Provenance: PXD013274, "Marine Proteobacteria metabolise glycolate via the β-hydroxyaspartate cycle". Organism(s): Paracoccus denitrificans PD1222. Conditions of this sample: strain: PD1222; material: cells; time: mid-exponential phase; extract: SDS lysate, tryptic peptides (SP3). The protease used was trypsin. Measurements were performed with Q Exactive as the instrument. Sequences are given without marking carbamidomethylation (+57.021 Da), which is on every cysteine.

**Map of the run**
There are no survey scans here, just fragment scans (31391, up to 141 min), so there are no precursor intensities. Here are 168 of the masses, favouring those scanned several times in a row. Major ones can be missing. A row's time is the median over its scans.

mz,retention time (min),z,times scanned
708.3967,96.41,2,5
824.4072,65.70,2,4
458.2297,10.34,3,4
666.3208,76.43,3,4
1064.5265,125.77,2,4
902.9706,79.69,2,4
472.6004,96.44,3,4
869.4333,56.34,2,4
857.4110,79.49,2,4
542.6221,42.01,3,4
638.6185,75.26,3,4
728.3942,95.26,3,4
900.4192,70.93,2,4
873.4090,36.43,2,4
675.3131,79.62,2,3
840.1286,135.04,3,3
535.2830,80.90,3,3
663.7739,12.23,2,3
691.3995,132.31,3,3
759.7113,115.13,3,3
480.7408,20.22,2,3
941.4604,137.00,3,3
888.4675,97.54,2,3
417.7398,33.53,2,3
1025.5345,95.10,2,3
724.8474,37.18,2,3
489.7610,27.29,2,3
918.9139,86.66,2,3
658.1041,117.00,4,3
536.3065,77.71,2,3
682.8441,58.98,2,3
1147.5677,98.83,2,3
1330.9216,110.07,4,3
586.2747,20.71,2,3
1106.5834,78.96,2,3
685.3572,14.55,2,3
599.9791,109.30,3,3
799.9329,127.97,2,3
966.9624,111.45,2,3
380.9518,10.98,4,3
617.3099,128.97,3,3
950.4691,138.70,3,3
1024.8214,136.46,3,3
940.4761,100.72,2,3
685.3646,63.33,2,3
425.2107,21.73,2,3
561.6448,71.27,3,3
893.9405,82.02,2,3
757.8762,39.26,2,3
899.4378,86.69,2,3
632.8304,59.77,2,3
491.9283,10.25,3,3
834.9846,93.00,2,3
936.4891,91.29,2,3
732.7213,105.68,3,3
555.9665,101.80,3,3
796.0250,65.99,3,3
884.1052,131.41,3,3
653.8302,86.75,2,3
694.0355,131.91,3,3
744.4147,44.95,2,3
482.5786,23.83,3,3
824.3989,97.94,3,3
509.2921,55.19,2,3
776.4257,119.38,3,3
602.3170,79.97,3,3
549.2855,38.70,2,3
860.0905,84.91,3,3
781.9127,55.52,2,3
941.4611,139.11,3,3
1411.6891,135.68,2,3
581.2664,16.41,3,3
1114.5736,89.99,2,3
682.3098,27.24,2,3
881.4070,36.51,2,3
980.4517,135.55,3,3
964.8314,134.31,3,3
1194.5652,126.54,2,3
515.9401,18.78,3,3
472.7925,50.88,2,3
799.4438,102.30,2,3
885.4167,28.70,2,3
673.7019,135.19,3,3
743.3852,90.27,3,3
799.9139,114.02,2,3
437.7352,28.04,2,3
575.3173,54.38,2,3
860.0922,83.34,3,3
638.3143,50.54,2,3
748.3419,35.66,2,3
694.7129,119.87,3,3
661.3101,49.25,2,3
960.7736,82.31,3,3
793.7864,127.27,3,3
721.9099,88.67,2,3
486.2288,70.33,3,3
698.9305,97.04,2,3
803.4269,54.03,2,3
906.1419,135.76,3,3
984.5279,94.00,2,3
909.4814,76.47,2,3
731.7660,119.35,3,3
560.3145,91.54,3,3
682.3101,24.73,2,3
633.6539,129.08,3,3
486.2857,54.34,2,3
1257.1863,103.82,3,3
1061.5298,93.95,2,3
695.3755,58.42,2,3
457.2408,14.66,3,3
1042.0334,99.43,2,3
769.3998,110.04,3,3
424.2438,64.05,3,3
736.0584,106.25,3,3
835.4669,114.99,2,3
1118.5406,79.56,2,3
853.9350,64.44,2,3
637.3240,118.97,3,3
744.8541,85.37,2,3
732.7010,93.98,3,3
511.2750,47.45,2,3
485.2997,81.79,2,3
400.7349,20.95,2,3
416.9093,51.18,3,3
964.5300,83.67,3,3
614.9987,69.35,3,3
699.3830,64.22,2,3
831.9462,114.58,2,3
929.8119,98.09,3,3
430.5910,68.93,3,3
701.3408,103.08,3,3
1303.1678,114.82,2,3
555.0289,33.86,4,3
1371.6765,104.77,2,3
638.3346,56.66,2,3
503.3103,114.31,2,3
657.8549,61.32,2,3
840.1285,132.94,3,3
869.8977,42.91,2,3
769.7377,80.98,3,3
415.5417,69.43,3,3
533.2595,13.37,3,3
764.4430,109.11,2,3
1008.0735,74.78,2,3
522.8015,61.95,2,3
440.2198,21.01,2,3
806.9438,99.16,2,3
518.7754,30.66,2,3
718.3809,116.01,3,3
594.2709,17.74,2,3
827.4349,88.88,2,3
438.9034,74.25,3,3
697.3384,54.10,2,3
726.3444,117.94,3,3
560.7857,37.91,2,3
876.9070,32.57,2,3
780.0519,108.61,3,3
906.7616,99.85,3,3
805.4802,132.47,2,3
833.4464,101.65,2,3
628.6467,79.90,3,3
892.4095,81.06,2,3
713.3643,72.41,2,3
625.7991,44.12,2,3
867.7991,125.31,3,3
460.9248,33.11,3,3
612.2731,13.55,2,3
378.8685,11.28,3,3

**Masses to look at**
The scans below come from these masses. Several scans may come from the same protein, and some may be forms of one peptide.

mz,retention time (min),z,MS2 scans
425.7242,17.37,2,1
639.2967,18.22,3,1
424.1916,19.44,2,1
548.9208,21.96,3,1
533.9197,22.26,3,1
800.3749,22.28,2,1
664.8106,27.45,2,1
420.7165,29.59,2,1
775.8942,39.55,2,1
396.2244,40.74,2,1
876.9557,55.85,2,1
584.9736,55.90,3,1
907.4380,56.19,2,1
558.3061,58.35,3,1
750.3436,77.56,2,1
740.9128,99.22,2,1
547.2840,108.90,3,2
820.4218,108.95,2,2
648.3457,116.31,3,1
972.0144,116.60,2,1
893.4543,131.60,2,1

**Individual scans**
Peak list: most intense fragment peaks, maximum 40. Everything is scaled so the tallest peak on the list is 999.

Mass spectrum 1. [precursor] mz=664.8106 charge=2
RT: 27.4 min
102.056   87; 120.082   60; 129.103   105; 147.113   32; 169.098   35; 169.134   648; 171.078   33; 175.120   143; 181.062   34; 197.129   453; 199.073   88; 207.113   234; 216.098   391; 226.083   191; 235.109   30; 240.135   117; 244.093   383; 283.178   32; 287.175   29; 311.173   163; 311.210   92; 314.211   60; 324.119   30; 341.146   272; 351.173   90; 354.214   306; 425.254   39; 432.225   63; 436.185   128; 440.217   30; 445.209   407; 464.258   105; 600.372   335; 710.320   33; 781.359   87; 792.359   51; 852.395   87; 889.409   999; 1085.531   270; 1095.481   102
Candidate peptides:
  NEPVPEGGICEK (confidence 0.99)
Fragment annotation:
102.056   87 Imm-E; 120.082   60 ?; 129.103   105 y1-H2O; 147.113   32 y1; 169.098   35 ?; 169.134   648 internal PV-CO; 171.078   33 ?; 175.120   143 ?; 181.062   34 ?; 197.129   453 internal PV; 199.073   88 ?; 207.113   234 ?; 216.098   391 a2; 226.083   191 b2-H2O; 235.109   30 ?; 240.135   117 ?; 244.093   383 b2; 283.178   32 ?; 287.175   29 ?; 311.173   163 ?; 311.210   92 ?; 314.211   60 ?; 324.119   30 b3-NH3; 341.146   272 b3; 351.173   90 ?; 354.214   306 ?; 425.254   39 ?; 432.225   63 ?; 436.185   128 y3; 440.217   30 b4; 445.209   407 y8++; 464.258   105 ?; 600.372   335 ?; 710.320   33 ?; 781.359   87 ?; 792.359   51 y7; 852.395   87 ?; 889.409   999 y8; 1085.531   270 y10; 1095.481   102 ?

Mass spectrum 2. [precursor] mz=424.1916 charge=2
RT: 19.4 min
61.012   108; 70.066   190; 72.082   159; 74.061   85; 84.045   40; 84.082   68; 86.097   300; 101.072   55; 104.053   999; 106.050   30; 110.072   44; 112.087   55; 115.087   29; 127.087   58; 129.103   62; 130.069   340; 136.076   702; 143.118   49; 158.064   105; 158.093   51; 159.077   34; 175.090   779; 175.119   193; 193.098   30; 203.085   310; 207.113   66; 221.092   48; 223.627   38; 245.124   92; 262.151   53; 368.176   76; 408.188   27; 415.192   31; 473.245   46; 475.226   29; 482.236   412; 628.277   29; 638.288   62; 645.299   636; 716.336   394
Candidate peptides:
  MAYGYSR (confidence 0.99)
Fragment annotation:
61.012   108 ?; 70.066   190 ?; 72.082   159 ?; 74.061   85 ?; 84.045   40 ?; 84.082   68 ?; 86.097   300 ?; 101.072   55 ?; 104.053   999 Imm-M; 106.050   30 ?; 110.072   44 ?; 112.087   55 Imm-R-NH3; 115.087   29 ?; 127.087   58 ?; 129.103   62 ?; 130.069   340 ?; 136.076   702 Imm-Y; 143.118   49 ?; 158.064   105 ?; 158.093   51 y1-NH3; 159.077   34 ?; 175.090   779 a2; 175.119   193 y1; 193.098   30 internal YG-CO; 203.085   310 b2; 207.113   66 ?; 221.092   48 internal YG; 223.627   38 ?; 245.124   92 y2-NH3; 262.151   53 y2; 368.176   76 ?; 408.188   27 y3-NH3; 415.192   31 ?; 473.245   46 ?; 475.226   29 ?; 482.236   412 y4; 628.277   29 y5-NH3; 638.288   62 ?; 645.299   636 y5; 716.336   394 y6

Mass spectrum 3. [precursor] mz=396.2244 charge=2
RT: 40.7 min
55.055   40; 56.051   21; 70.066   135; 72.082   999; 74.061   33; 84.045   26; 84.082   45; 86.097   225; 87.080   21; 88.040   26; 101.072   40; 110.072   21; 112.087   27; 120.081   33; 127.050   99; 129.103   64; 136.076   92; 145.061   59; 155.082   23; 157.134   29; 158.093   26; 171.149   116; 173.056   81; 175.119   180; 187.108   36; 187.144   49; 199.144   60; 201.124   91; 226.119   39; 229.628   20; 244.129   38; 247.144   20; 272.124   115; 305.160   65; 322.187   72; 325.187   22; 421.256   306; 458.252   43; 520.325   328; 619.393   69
Candidate peptides:
  GDVVVFR (confidence 0.99)
Fragment annotation:
55.055   40 ?; 56.051   21 ?; 70.066   135 ?; 72.082   999 Imm-V; 74.061   33 ?; 84.045   26 ?; 84.082   45 ?; 86.097   225 ?; 87.080   21 ?; 88.040   26 Imm-D; 101.072   40 ?; 110.072   21 ?; 112.087   27 Imm-R-NH3; 120.081   33 Imm-F; 127.050   99 ?; 129.103   64 ?; 136.076   92 ?; 145.061   59 a2; 155.082   23 ?; 157.134   29 ?; 158.093   26 y1-NH3; 171.149   116 internal VV-CO; 173.056   81 b2; 175.119   180 y1; 187.108   36 ?; 187.144   49 ?; 199.144   60 internal VV; 201.124   91 ?; 226.119   39 ?; 229.628   20 ?; 244.129   38 a3; 247.144   20 internal VF; 272.124   115 b3; 305.160   65 y2-NH3; 322.187   72 y2; 325.187   22 ?; 421.256   306 y3; 458.252   43 ?; 520.325   328 y4; 619.393   69 y5

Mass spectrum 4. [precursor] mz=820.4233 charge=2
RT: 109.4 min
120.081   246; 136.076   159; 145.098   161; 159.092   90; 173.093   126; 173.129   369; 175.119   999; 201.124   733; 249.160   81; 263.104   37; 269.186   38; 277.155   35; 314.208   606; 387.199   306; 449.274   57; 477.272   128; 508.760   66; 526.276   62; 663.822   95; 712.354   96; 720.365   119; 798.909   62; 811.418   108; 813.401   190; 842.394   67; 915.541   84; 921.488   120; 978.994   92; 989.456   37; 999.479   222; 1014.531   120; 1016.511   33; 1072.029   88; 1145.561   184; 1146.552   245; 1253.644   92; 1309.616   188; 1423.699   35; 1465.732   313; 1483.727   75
Candidate peptides:
  SLLYFWTWRPDR (confidence 0.99)
Fragment annotation:
120.081   246 Imm-F; 136.076   159 Imm-Y; 145.098   161 ?; 159.092   90 Imm-W; 173.093   126 ?; 173.129   369 a2; 175.119   999 y1; 201.124   733 b2; 249.160   81 internal LY-CO; 263.104   37 ?; 269.186   38 ?; 277.155   35 internal LY; 314.208   606 b3; 387.199   306 y3; 449.274   57 a4; 477.272   128 b4; 508.760   66 y7++; 526.276   62 y4-NH3; 663.822   95 y9++; 712.354   96 y5-NH3; 720.365   119 y10++; 798.909   62 ?; 811.418   108 precursor-H2O++; 813.401   190 y6-NH3; 842.394   67 ?; 915.541   84 ?; 921.488   120 ?; 978.994   92 ?; 989.456   37 ?; 999.479   222 y7-NH3; 1014.531   120 ?; 1016.511   33 y7; 1072.029   88 ?; 1145.561   184 y8-H2O; 1146.552   245 y8-NH3; 1253.644   92 b9; 1309.616   188 y9-NH3; 1423.699   35 ?; 1465.732   313 b11; 1483.727   75 ?

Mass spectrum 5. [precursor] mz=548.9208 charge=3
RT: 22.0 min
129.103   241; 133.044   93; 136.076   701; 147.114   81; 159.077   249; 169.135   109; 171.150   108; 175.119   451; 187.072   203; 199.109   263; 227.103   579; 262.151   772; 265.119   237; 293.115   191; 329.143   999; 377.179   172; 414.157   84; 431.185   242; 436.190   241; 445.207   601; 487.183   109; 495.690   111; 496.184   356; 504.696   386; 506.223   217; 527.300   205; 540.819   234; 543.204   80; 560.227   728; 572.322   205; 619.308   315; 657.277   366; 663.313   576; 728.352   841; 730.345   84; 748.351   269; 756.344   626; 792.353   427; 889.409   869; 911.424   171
Relative to scan 1, this peptide measures about 316.13 Da heavier. Shared peaks include that scan's y1, y3, y7, y8 and y8++. Moved by the same mass: scan 1's b2 to 560.23 (b4 here), b3 to 657.28 (b5 here), b4 to 756.34 (b6 here).
Candidate peptides:
  CRNEPVPEGGICEK (confidence 0.99)
Fragment annotation:
129.103   241 y1-H2O; 133.044   93 a1; 136.076   701 ?; 147.114   81 y1; 159.077   249 internal EG-CO; 169.135   109 ?; 171.150   108 ?; 175.119   451 ?; 187.072   203 internal EG; 199.109   263 internal EP-CO; 227.103   579 internal EP; 262.151   772 ?; 265.119   237 ?; 293.115   191 ?; 329.143   999 b5++; 377.179   172 ?; 414.157   84 b3-NH3; 431.185   242 b3; 436.190   241 y3; 445.207   601 y8++; 487.183   109 ?; 495.690   111 ?; 496.184   356 ?; 504.696   386 ?; 506.223   217 ?; 527.300   205 ?; 540.819   234 ?; 543.204   80 b4-NH3; 560.227   728 b4; 572.322   205 ?; 619.308   315 ?; 657.277   366 b5; 663.313   576 y6; 728.352   841 a6; 730.345   84 ?; 748.351   269 ?; 756.344   626 b6; 792.353   427 y7; 889.409   869 y8; 911.424   171 ?

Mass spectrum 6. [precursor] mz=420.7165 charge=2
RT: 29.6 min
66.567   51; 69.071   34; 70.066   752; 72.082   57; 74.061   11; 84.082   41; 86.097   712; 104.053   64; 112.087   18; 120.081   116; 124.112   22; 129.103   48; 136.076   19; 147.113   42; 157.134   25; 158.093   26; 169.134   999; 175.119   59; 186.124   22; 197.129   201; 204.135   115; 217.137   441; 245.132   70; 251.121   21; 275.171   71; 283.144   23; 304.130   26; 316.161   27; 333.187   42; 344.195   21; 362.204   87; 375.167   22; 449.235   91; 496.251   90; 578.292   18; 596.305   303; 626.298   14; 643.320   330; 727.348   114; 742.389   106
Candidate peptides:
  IMFSSAGK (confidence 0.99)
Fragment annotation:
66.567   51 ?; 69.071   34 ?; 70.066   752 ?; 72.082   57 ?; 74.061   11 ?; 84.082   41 Imm-K-NH3; 86.097   712 Imm-L/I; 104.053   64 Imm-M; 112.087   18 ?; 120.081   116 Imm-F; 124.112   22 ?; 129.103   48 y1-H2O; 136.076   19 ?; 147.113   42 y1; 157.134   25 ?; 158.093   26 ?; 169.134   999 ?; 175.119   59 ?; 186.124   22 y2-H2O; 197.129   201 ?; 204.135   115 y2; 217.137   441 a2; 245.132   70 b2; 251.121   21 ?; 275.171   71 y3; 283.144   23 ?; 304.130   26 ?; 316.161   27 ?; 333.187   42 ?; 344.195   21 y4-H2O; 362.204   87 y4; 375.167   22 ?; 449.235   91 y5; 496.251   90 ?; 578.292   18 y6-H2O; 596.305   303 y6; 626.298   14 ?; 643.320   330 ?; 727.348   114 y7; 742.389   106 ?
Apparently also in the isolation window: PVFYGTR, charge 2, m/z 420.22; its peaks: 175.12 y1, 197.13 b2, 333.19 y3, 496.25 y4, 643.32 y5, 742.39 y6

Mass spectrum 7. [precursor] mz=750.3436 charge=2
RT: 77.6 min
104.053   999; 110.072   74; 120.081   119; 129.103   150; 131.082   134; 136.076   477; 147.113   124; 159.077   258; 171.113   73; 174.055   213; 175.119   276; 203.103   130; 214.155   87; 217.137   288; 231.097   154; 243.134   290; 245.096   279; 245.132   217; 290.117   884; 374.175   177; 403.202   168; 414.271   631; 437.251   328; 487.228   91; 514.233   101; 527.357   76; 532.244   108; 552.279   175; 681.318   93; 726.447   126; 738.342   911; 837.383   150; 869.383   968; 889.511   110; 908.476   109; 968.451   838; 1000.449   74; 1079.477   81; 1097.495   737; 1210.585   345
Candidate peptides:
  SAMLEVMGEDYVR (confidence 0.90)
Fragment annotation:
104.053   999 Imm-M; 110.072   74 ?; 120.081   119 ?; 129.103   150 ?; 131.082   134 a2; 136.076   477 Imm-Y; 147.113   124 ?; 159.077   258 b2; 171.113   73 ?; 174.055   213 ?; 175.119   276 y1; 203.103   130 ?; 214.155   87 ?; 217.137   288 internal ML-CO; 231.097   154 ?; 243.134   290 internal LE; 245.096   279 ?; 245.132   217 internal ML; 290.117   884 b3; 374.175   177 internal MLE; 403.202   168 b4; 414.271   631 ?; 437.251   328 y3; 487.228   91 ?; 514.233   101 b5-H2O; 527.357   76 ?; 532.244   108 b5; 552.279   175 y4; 681.318   93 y5; 726.447   126 ?; 738.342   911 y6; 837.383   150 ?; 869.383   968 y7; 889.511   110 ?; 908.476   109 ?; 968.451   838 y8; 1000.449   74 ?; 1079.477   81 y9-H2O; 1097.495   737 y9; 1210.585   345 y10

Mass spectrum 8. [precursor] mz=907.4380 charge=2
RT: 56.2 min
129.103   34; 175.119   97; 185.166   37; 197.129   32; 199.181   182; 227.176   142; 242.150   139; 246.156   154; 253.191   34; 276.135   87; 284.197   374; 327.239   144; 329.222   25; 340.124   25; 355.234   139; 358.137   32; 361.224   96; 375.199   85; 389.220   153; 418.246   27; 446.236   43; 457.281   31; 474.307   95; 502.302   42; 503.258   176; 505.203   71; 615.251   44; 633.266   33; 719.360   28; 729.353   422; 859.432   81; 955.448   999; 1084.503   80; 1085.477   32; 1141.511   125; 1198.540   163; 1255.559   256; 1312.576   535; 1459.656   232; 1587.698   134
Candidate peptides:
  ILGAFGGGGEPEPEGAEAR (confidence 0.99)
Fragment annotation:
129.103   34 ?; 175.119   97 y1; 185.166   37 ?; 197.129   32 ?; 199.181   182 a2; 227.176   142 b2; 242.150   139 internal LGA; 246.156   154 y2; 253.191   34 ?; 276.135   87 internal GAF; 284.197   374 b3; 327.239   144 a4; 329.222   25 ?; 340.124   25 ?; 355.234   139 b4; 358.137   32 ?; 361.224   96 ?; 375.199   85 y3; 389.220   153 internal LGAF; 418.246   27 ?; 446.236   43 y4; 457.281   31 ?; 474.307   95 a5; 502.302   42 b5; 503.258   176 y5; 505.203   71 ?; 615.251   44 ?; 633.266   33 ?; 719.360   28 ?; 729.353   422 y7; 859.432   81 b10; 955.448   999 y9; 1084.503   80 ?; 1085.477   32 ?; 1141.511   125 y11; 1198.540   163 y12; 1255.559   256 y13; 1312.576   535 y14; 1459.656   232 y15; 1587.698   134 y17

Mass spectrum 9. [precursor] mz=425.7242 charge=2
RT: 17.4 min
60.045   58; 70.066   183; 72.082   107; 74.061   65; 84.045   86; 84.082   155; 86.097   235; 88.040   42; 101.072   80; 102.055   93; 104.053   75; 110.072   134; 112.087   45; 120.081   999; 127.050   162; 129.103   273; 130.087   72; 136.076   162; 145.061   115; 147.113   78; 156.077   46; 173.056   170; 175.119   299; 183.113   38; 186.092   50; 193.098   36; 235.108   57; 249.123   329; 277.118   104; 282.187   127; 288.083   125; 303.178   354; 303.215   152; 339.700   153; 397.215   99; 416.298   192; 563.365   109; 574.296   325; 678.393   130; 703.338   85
Candidate peptides:
  GDDFIKR (confidence 0.99)
Fragment annotation:
60.045   58 ?; 70.066   183 ?; 72.082   107 ?; 74.061   65 ?; 84.045   86 ?; 84.082   155 Imm-K-NH3; 86.097   235 Imm-L/I; 88.040   42 Imm-D; 101.072   80 ?; 102.055   93 ?; 104.053   75 ?; 110.072   134 ?; 112.087   45 Imm-R-NH3; 120.081   999 Imm-F; 127.050   162 ?; 129.103   273 ?; 130.087   72 ?; 136.076   162 ?; 145.061   115 a2; 147.113   78 ?; 156.077   46 ?; 173.056   170 b2; 175.119   299 y1; 183.113   38 ?; 186.092   50 ?; 193.098   36 ?; 235.108   57 ?; 249.123   329 ?; 277.118   104 ?; 282.187   127 y4++; 288.083   125 b3; 303.178   354 ?; 303.215   152 y2; 339.700   153 y5++; 397.215   99 y6++; 416.298   192 y3; 563.365   109 y4; 574.296   325 ?; 678.393   130 y5; 703.338   85 ?

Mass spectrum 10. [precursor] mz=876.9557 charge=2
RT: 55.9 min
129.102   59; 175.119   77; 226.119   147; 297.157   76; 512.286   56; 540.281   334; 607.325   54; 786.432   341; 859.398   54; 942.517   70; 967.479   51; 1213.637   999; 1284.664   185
Candidate peptides:
  DKGPAAPSSGVPGMVNLR (confidence 0.90)
Fragment annotation:
129.102   59 ?; 175.119   77 y1; 226.119   147 b2-H2O; 297.157   76 internal GPAA; 512.286   56 a6; 540.281   334 b6; 607.325   54 y12++; 786.432   341 y7; 859.398   54 ?; 942.517   70 y9; 967.479   51 b11; 1213.637   999 y12; 1284.664   185 y13

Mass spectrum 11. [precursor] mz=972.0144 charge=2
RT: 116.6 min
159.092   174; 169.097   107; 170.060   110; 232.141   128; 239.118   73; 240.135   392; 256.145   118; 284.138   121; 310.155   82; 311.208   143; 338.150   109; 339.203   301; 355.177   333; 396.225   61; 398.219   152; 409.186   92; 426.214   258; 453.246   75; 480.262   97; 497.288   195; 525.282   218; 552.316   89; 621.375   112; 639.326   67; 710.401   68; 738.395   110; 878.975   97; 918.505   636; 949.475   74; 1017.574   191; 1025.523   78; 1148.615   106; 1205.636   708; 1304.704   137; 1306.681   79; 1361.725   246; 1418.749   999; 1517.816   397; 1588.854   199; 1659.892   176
Candidate peptides:
  WPAAVGGVGMVPAEYLIGR (confidence 0.99)
Fragment annotation:
159.092   174 Imm-W; 169.097   107 internal PA; 170.060   110 ?; 232.141   128 y2; 239.118   73 ?; 240.135   392 internal PAA; 256.145   118 a2; 284.138   121 b2; 310.155   82 ?; 311.208   143 ?; 338.150   109 ?; 339.203   301 internal PAAV; 355.177   333 b3; 396.225   61 internal PAAVG; 398.219   152 a4; 409.186   92 ?; 426.214   258 b4; 453.246   75 internal PAAVGG; 480.262   97 ?; 497.288   195 a5; 525.282   218 b5; 552.316   89 ?; 621.375   112 y5; 639.326   67 b7; 710.401   68 a8; 738.395   110 b8; 878.975   97 y18++; 918.505   636 y8; 949.475   74 ?; 1017.574   191 y9; 1025.523   78 b11; 1148.615   106 y10; 1205.636   708 y11; 1304.704   137 y12; 1306.681   79 ?; 1361.725   246 y13; 1418.749   999 y14; 1517.816   397 y15; 1588.854   199 y16; 1659.892   176 y17

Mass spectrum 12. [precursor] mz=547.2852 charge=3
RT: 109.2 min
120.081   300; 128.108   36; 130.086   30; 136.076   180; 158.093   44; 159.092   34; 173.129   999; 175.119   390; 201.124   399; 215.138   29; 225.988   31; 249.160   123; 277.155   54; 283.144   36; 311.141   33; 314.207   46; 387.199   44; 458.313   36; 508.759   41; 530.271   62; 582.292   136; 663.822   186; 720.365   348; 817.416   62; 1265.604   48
The same neutral mass as scan 4, in a different charge state and at about the same time. Shared peaks include scan 4's b2, b3, y1, y3, y7++, y9++ and y10++.
Candidate peptides:
  SLLYFWTWRPDR (confidence 0.99)
Fragment annotation:
120.081   300 Imm-F; 128.108   36 ?; 130.086   30 ?; 136.076   180 Imm-Y; 158.093   44 y1-NH3; 159.092   34 Imm-W; 173.129   999 a2; 175.119   390 y1; 201.124   399 b2; 215.138   29 ?; 225.988   31 ?; 249.160   123 internal LY-CO; 277.155   54 internal LY; 283.144   36 internal YF-CO; 311.141   33 internal YF; 314.207   46 b3; 387.199   44 y3; 458.313   36 ?; 508.759   41 y7++; 530.271   62 ?; 582.292   136 y8++; 663.822   186 y9++; 720.365   348 y10++; 817.416   62 ?; 1265.604   48 ?

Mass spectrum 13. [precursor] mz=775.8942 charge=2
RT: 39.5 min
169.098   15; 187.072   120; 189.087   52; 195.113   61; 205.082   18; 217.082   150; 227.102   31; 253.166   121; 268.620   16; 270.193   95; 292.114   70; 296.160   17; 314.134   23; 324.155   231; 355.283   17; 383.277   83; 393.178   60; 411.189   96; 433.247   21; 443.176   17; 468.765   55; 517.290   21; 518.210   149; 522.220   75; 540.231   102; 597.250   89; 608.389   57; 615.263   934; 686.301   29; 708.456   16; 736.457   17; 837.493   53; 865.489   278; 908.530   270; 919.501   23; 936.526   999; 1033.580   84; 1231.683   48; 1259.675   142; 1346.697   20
Candidate peptides:
  LRLPQQEAPPESEG (confidence 0.99)
Fragment annotation:
169.098   15 internal AP; 187.072   120 y2-H2O; 189.087   52 internal ES-CO; 195.113   61 internal PP; 205.082   18 y2; 217.082   150 internal ES; 227.102   31 internal PE; 253.166   121 b2-NH3; 268.620   16 ?; 270.193   95 b2; 292.114   70 y3; 296.160   17 ?; 314.134   23 internal PES; 324.155   231 internal PPE; 355.283   17 a3; 383.277   83 b3; 393.178   60 ?; 411.189   96 internal PPES; 433.247   21 b7++; 443.176   17 internal PESE; 468.765   55 b8++; 517.290   21 b9++; 518.210   149 y5; 522.220   75 ?; 540.231   102 internal PPESE; 597.250   89 y6-H2O; 608.389   57 b5; 615.263   934 y6; 686.301   29 y7; 708.456   16 ?; 736.457   17 ?; 837.493   53 a7; 865.489   278 b7; 908.530   270 a8; 919.501   23 b8-NH3; 936.526   999 b8; 1033.580   84 b9; 1231.683   48 a11; 1259.675   142 b11; 1346.697   20 b12

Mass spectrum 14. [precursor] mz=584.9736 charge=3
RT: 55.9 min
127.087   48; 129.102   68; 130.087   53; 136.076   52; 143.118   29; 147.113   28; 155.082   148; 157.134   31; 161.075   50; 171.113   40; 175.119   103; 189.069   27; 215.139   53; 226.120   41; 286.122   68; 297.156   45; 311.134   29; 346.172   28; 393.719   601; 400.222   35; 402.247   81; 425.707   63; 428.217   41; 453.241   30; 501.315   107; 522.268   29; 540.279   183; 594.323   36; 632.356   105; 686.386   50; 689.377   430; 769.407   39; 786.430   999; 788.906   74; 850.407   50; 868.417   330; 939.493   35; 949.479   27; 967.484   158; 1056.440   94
The same neutral mass as scan 10, in a different charge state and at about the same time. Recurring here: scan 10's b6, b11, y1 and y7.
Candidate peptides:
  DKGPAAPSSGVPGMVNLR (confidence 0.90)
Fragment annotation:
127.087   48 internal GP-CO; 129.102   68 ?; 130.087   53 ?; 136.076   52 ?; 143.118   29 ?; 147.113   28 ?; 155.082   148 internal GP; 157.134   31 ?; 161.075   50 internal GM-CO; 171.113   40 ?; 175.119   103 y1; 189.069   27 internal GM; 215.139   53 ?; 226.120   41 b2-H2O; 286.122   68 internal PGM; 297.156   45 internal GPAA; 311.134   29 ?; 346.172   28 ?; 393.719   601 y7++; 400.222   35 ?; 402.247   81 y3; 425.707   63 b10-H2O++; 428.217   41 internal PSSGV; 453.241   30 ?; 501.315   107 y4; 522.268   29 b6-H2O; 540.279   183 b6; 594.323   36 ?; 632.356   105 y5; 686.386   50 ?; 689.377   430 y6; 769.407   39 y7-NH3; 786.430   999 y7; 788.906   74 ?; 850.407   50 b10-H2O; 868.417   330 b10; 939.493   35 a11; 949.479   27 b11-H2O; 967.484   158 b11; 1056.440   94 ?

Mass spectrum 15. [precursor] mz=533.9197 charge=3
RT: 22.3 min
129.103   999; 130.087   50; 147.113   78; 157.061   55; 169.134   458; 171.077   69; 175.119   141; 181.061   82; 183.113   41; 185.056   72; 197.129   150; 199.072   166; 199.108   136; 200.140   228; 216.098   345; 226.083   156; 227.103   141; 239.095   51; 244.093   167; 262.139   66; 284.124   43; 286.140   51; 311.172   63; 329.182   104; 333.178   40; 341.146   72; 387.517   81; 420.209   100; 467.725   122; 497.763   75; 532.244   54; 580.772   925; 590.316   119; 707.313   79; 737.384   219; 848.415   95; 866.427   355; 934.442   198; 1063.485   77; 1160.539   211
Compared with scan 1, the neutral mass is about 271.13 Da heavier. The peaks in common include scan 1's b2 and b3. Shifted by that mass, divided by the ion's charge: scan 1's y3 to 707.31 (y5 here), y7 to 1063.49 (y9 here), y8 to 1160.54 (y10 here), y8++ to 580.77 (y10++ here).
Candidate peptides:
  NEPVPEGGICEKDR (confidence 0.99)
Fragment annotation:
129.103   999 ?; 130.087   50 ?; 147.113   78 ?; 157.061   55 ?; 169.134   458 ?; 171.077   69 ?; 175.119   141 y1; 181.061   82 ?; 183.113   41 ?; 185.056   72 ?; 197.129   150 ?; 199.072   166 ?; 199.108   136 ?; 200.140   228 ?; 216.098   345 a2; 226.083   156 b2-H2O; 227.103   141 ?; 239.095   51 ?; 244.093   167 b2; 262.139   66 ?; 284.124   43 internal PEG; 286.140   51 ?; 311.172   63 ?; 329.182   104 ?; 333.178   40 ?; 341.146   72 b3; 387.517   81 ?; 420.209   100 ?; 467.725   122 y8++; 497.763   75 ?; 532.244   54 y9++; 580.772   925 y10++; 590.316   119 ?; 707.313   79 y5; 737.384   219 ?; 848.415   95 ?; 866.427   355 ?; 934.442   198 y8; 1063.485   77 y9; 1160.539   211 y10

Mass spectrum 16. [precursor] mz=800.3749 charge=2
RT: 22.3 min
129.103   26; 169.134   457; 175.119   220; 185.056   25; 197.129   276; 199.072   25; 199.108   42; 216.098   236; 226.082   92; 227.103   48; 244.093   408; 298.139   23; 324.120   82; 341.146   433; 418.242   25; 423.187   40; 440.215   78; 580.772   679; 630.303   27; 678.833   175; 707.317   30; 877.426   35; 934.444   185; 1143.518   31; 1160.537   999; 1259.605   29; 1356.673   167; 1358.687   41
The same neutral mass as scan 15, in a different charge state and at about the same time. Recurring here: that scan's b2, b3, y1, y5, y8, y10 and y10++.
Candidate peptides:
  NEPVPEGGICEKDR (confidence 0.99)
Fragment annotation:
129.103   26 ?; 169.134   457 internal PV-CO; 175.119   220 y1; 185.056   25 ?; 197.129   276 internal PV; 199.072   25 ?; 199.108   42 internal EP-CO; 216.098   236 a2; 226.082   92 b2-H2O; 227.103   48 internal EP; 244.093   408 b2; 298.139   23 ?; 324.120   82 b3-NH3; 341.146   433 b3; 418.242   25 y3; 423.187   40 b4-NH3; 440.215   78 b4; 580.772   679 y10++; 630.303   27 y11++; 678.833   175 y12++; 707.317   30 y5; 877.426   35 y7; 934.444   185 y8; 1143.518   31 y10-NH3; 1160.537   999 y10; 1259.605   29 y11; 1356.673   167 ?; 1358.687   41 ?

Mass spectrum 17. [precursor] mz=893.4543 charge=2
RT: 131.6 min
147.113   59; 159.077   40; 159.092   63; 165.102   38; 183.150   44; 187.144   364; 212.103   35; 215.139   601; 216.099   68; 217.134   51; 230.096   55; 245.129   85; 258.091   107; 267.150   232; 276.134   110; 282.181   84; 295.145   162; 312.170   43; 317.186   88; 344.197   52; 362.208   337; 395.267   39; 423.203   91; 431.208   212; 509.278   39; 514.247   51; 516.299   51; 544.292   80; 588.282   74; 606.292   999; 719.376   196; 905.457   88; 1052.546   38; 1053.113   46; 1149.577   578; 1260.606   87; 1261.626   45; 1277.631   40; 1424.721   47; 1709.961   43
Candidate peptides:
  TLFFQPFWIPSGSMK (confidence 0.99)
Fragment annotation:
147.113   59 y1; 159.077   40 ?; 159.092   63 Imm-W; 165.102   38 ?; 183.150   44 ?; 187.144   364 a2; 212.103   35 ?; 215.139   601 b2; 216.099   68 ?; 217.134   51 internal PF-CO; 230.096   55 ?; 245.129   85 internal PF; 258.091   107 ?; 267.150   232 internal FF-CO; 276.134   110 internal FQ; 282.181   84 ?; 295.145   162 internal FF; 312.170   43 ?; 317.186   88 ?; 344.197   52 b3-H2O; 362.208   337 b3; 395.267   39 ?; 423.203   91 internal FFQ; 431.208   212 internal PFW; 509.278   39 b4; 514.247   51 ?; 516.299   51 ?; 544.292   80 internal PFWI; 588.282   74 y6-H2O; 606.292   999 y6; 719.376   196 y7; 905.457   88 y8; 1052.546   38 ?; 1053.113   46 ?; 1149.577   578 y10; 1260.606   87 y11-NH3; 1261.626   45 ?; 1277.631   40 y11; 1424.721   47 ?; 1709.961   43 ?

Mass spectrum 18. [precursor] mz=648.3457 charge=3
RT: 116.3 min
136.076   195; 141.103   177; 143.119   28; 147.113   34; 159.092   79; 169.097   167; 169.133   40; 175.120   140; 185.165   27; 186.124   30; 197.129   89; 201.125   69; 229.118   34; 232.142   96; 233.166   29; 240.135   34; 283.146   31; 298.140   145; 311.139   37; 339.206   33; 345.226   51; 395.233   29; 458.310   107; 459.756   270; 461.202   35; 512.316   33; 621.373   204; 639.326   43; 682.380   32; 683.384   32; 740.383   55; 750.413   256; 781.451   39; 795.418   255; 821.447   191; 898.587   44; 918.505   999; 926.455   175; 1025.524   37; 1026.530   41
Same neutral mass as scan 11, at another charge and at about the same time. Recurring here: scan 11's b7, b11, y2, y5 and y8.
Candidate peptides:
  WPAAVGGVGMVPAEYLIGR (confidence 0.99)
Fragment annotation:
136.076   195 Imm-Y; 141.103   177 internal PA-CO; 143.119   28 ?; 147.113   34 ?; 159.092   79 Imm-W; 169.097   167 internal PA; 169.133   40 internal VP-CO; 175.120   140 y1; 185.165   27 ?; 186.124   30 ?; 197.129   89 internal VP; 201.125   69 ?; 229.118   34 ?; 232.142   96 y2; 233.166   29 ?; 240.135   34 internal PAA; 283.146   31 ?; 298.140   145 internal PAE; 311.139   37 ?; 339.206   33 internal PAAV; 345.226   51 y3; 395.233   29 ?; 458.310   107 y4; 459.756   270 y8++; 461.202   35 internal PAEY; 512.316   33 ?; 621.373   204 y5; 639.326   43 b7; 682.380   32 ?; 683.384   32 ?; 740.383   55 ?; 750.413   256 y6; 781.451   39 ?; 795.418   255 b9; 821.447   191 y7; 898.587   44 ?; 918.505   999 y8; 926.455   175 b10; 1025.524   37 b11; 1026.530   41 b11 iso1

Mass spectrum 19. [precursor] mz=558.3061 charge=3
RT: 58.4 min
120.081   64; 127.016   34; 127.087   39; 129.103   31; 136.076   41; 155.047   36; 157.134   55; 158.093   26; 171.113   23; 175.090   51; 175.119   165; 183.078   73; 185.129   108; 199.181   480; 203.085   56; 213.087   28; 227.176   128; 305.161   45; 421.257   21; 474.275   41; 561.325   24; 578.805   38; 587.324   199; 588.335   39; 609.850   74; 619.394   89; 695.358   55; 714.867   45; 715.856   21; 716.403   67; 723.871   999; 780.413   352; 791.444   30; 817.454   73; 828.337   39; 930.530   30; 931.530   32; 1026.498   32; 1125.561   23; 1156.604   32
Compared with scan 3, this peptide measures about 881.46 Da heavier. The peaks in common include that scan's y1, y3 and y5.
Candidate peptides:
  ILGSEPERGDVVVFR (confidence 0.99)
Fragment annotation:
120.081   64 Imm-F; 127.016   34 ?; 127.087   39 ?; 129.103   31 ?; 136.076   41 ?; 155.047   36 ?; 157.134   55 ?; 158.093   26 y1-NH3; 171.113   23 internal LG; 175.090   51 ?; 175.119   165 y1; 183.078   73 ?; 185.129   108 ?; 199.181   480 a2; 203.085   56 ?; 213.087   28 ?; 227.176   128 b2; 305.161   45 y2-NH3; 421.257   21 y3; 474.275   41 y8++; 561.325   24 ?; 578.805   38 y10-NH3++; 587.324   199 y10++; 588.335   39 ?; 609.850   74 ?; 619.394   89 y5; 695.358   55 y12++; 714.867   45 y13-H2O++; 715.856   21 ?; 716.403   67 y6-H2O; 723.871   999 y13++; 780.413   352 y14++; 791.444   30 y7; 817.454   73 ?; 828.337   39 ?; 930.530   30 ?; 931.530   32 ?; 1026.498   32 ?; 1125.561   23 ?; 1156.604   32 y10-NH3

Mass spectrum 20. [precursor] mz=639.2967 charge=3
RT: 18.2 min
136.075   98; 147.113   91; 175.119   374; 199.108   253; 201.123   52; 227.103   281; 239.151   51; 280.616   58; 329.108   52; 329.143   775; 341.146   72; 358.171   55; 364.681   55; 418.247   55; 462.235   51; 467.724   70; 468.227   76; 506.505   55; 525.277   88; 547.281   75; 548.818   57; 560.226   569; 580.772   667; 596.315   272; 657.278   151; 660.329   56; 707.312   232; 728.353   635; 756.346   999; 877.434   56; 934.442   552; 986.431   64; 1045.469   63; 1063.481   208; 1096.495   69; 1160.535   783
Compared with scan 5, this peptide measures about 271.13 Da heavier. Shared peaks include scan 5's b4, b5, b5++ and b6. Shifted by that mass, divided by the ion's charge: that scan's y3 to 707.31 (y5 here), y6 to 934.44 (y8 here), y7 to 1063.48 (y9 here), y8 to 1160.54 (y10 here), y8++ to 580.77 (y10++ here).
Candidate peptides:
  CRNEPVPEGGICEKDR (confidence 0.99)
Fragment annotation:
136.075   98 ?; 147.113   91 ?; 175.119   374 y1; 199.108   253 internal EP-CO; 201.123   52 ?; 227.103   281 internal EP; 239.151   51 ?; 280.616   58 b4++; 329.108   52 ?; 329.143   775 b5++; 341.146   72 internal NEP; 358.171   55 ?; 364.681   55 ?; 418.247   55 ?; 462.235   51 ?; 467.724   70 y8++; 468.227   76 y8++ iso1; 506.505   55 ?; 525.277   88 ?; 547.281   75 y4; 548.818   57 ?; 560.226   569 b4; 580.772   667 y10++; 596.315   272 ?; 657.278   151 b5; 660.329   56 ?; 707.312   232 y5; 728.353   635 a6; 756.346   999 b6; 877.434   56 ?; 934.442   552 y8; 986.431   64 ?; 1045.469   63 y9-H2O; 1063.481   208 y9; 1096.495   69 b10; 1160.535   783 y10

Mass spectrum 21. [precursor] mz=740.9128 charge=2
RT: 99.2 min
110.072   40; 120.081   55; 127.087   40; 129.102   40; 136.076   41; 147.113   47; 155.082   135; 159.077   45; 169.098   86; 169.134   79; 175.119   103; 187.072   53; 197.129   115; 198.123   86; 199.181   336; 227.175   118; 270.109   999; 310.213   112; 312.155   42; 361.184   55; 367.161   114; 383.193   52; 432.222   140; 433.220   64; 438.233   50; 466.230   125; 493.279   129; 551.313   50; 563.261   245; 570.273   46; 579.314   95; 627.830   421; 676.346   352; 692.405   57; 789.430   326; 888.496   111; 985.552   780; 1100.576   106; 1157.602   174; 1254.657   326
Candidate peptides:
  LLPGDPVLLMAGER (confidence 0.99)
Fragment annotation:
110.072   40 ?; 120.081   55 ?; 127.087   40 internal PG-CO; 129.102   40 ?; 136.076   41 ?; 147.113   47 ?; 155.082   135 internal PG; 159.077   45 internal GE-CO; 169.098   86 ?; 169.134   79 internal PV-CO; 175.119   103 y1; 187.072   53 internal GE; 197.129   115 internal PV; 198.123   86 ?; 199.181   336 a2; 227.175   118 b2; 270.109   999 internal PGD; 310.213   112 internal PVL; 312.155   42 internal DPV; 361.184   55 y3; 367.161   114 internal PGDP; 383.193   52 internal LPGD; 432.222   140 y4; 433.220   64 ?; 438.233   50 ?; 466.230   125 internal PGDPV; 493.279   129 y9++; 551.313   50 ?; 563.261   245 y5; 570.273   46 ?; 579.314   95 internal PGDPVL; 627.830   421 y12++; 676.346   352 y6; 692.405   57 b7; 789.430   326 y7; 888.496   111 y8; 985.552   780 y9; 1100.576   106 y10; 1157.602   174 y11; 1254.657   326 y12

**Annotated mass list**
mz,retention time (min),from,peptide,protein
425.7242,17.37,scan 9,GDDFIKR,Signal peptidase I (A1AZ40)
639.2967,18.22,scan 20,CRNEPVPEGGICEKDR,Signal peptidase I (A1AZ40)
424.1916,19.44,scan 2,MAYGYSR,Signal peptidase I (A1AZ40)
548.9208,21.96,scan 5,CRNEPVPEGGICEK,Signal peptidase I (A1AZ40)
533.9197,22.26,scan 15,NEPVPEGGICEKDR,Signal peptidase I (A1AZ40)
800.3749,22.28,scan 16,NEPVPEGGICEKDR,Signal peptidase I (A1AZ40)
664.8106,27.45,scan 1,NEPVPEGGICEK,Signal peptidase I (A1AZ40)
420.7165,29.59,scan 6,IMFSSAGK,Signal peptidase I (A1AZ40)
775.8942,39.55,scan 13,LRLPQQEAPPESEG,CBS domain containing protein (A1B8B7)
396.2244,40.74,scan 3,GDVVVFR,Signal peptidase I (A1AZ40)
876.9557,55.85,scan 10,DKGPAAPSSGVPGMVNLR,CBS domain containing protein (A1B8B7)
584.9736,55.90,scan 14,DKGPAAPSSGVPGMVNLR,CBS domain containing protein (A1B8B7)
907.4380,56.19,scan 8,ILGAFGGGGEPEPEGAEAR,CBS domain containing protein (A1B8B7)
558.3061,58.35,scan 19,ILGSEPERGDVVVFR,Signal peptidase I (A1AZ40)
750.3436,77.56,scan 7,SAMLEVMGEDYVR,Binding-protein-dependent transport systems inner membrane component (A1B2M3)
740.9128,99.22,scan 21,LLPGDPVLLMAGER,Binding-protein-dependent transport systems inner membrane component (A1B2M3)
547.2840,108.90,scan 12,SLLYFWTWRPDR,Signal peptidase I (A1AZ40)
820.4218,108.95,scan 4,SLLYFWTWRPDR,Signal peptidase I (A1AZ40)
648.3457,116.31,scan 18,WPAAVGGVGMVPAEYLIGR,Signal peptidase I (A1AZ40)
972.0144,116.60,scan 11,WPAAVGGVGMVPAEYLIGR,Signal peptidase I (A1AZ40)
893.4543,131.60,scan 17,TLFFQPFWIPSGSMK,Signal peptidase I (A1AZ40)

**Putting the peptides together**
- Scans 1, 2, 3, 4, 5, 6, 9, 11, 12, 15, 16, 17, 18, 19 and 20: 12 peptides of Signal peptidase I (Pden_0420, A1AZ40). These scans cover residues 31-45, 59-65, 79-93, 98-104, 151-166, 216-234 and 238-257 of its 263 residues.
- Scans 7 and 21: 2 peptides of Binding-protein-dependent transport systems inner membrane component (Pden_1670, A1B2M3). These scans cover residues 29-42 and 223-235 of its 335 residues.
- Scans 8, 10, 13 and 14: 3 peptides of CBS domain containing protein (Pden_3694, A1B8B7). These scans cover residues 39-75 and 297-310 of its 310 residues.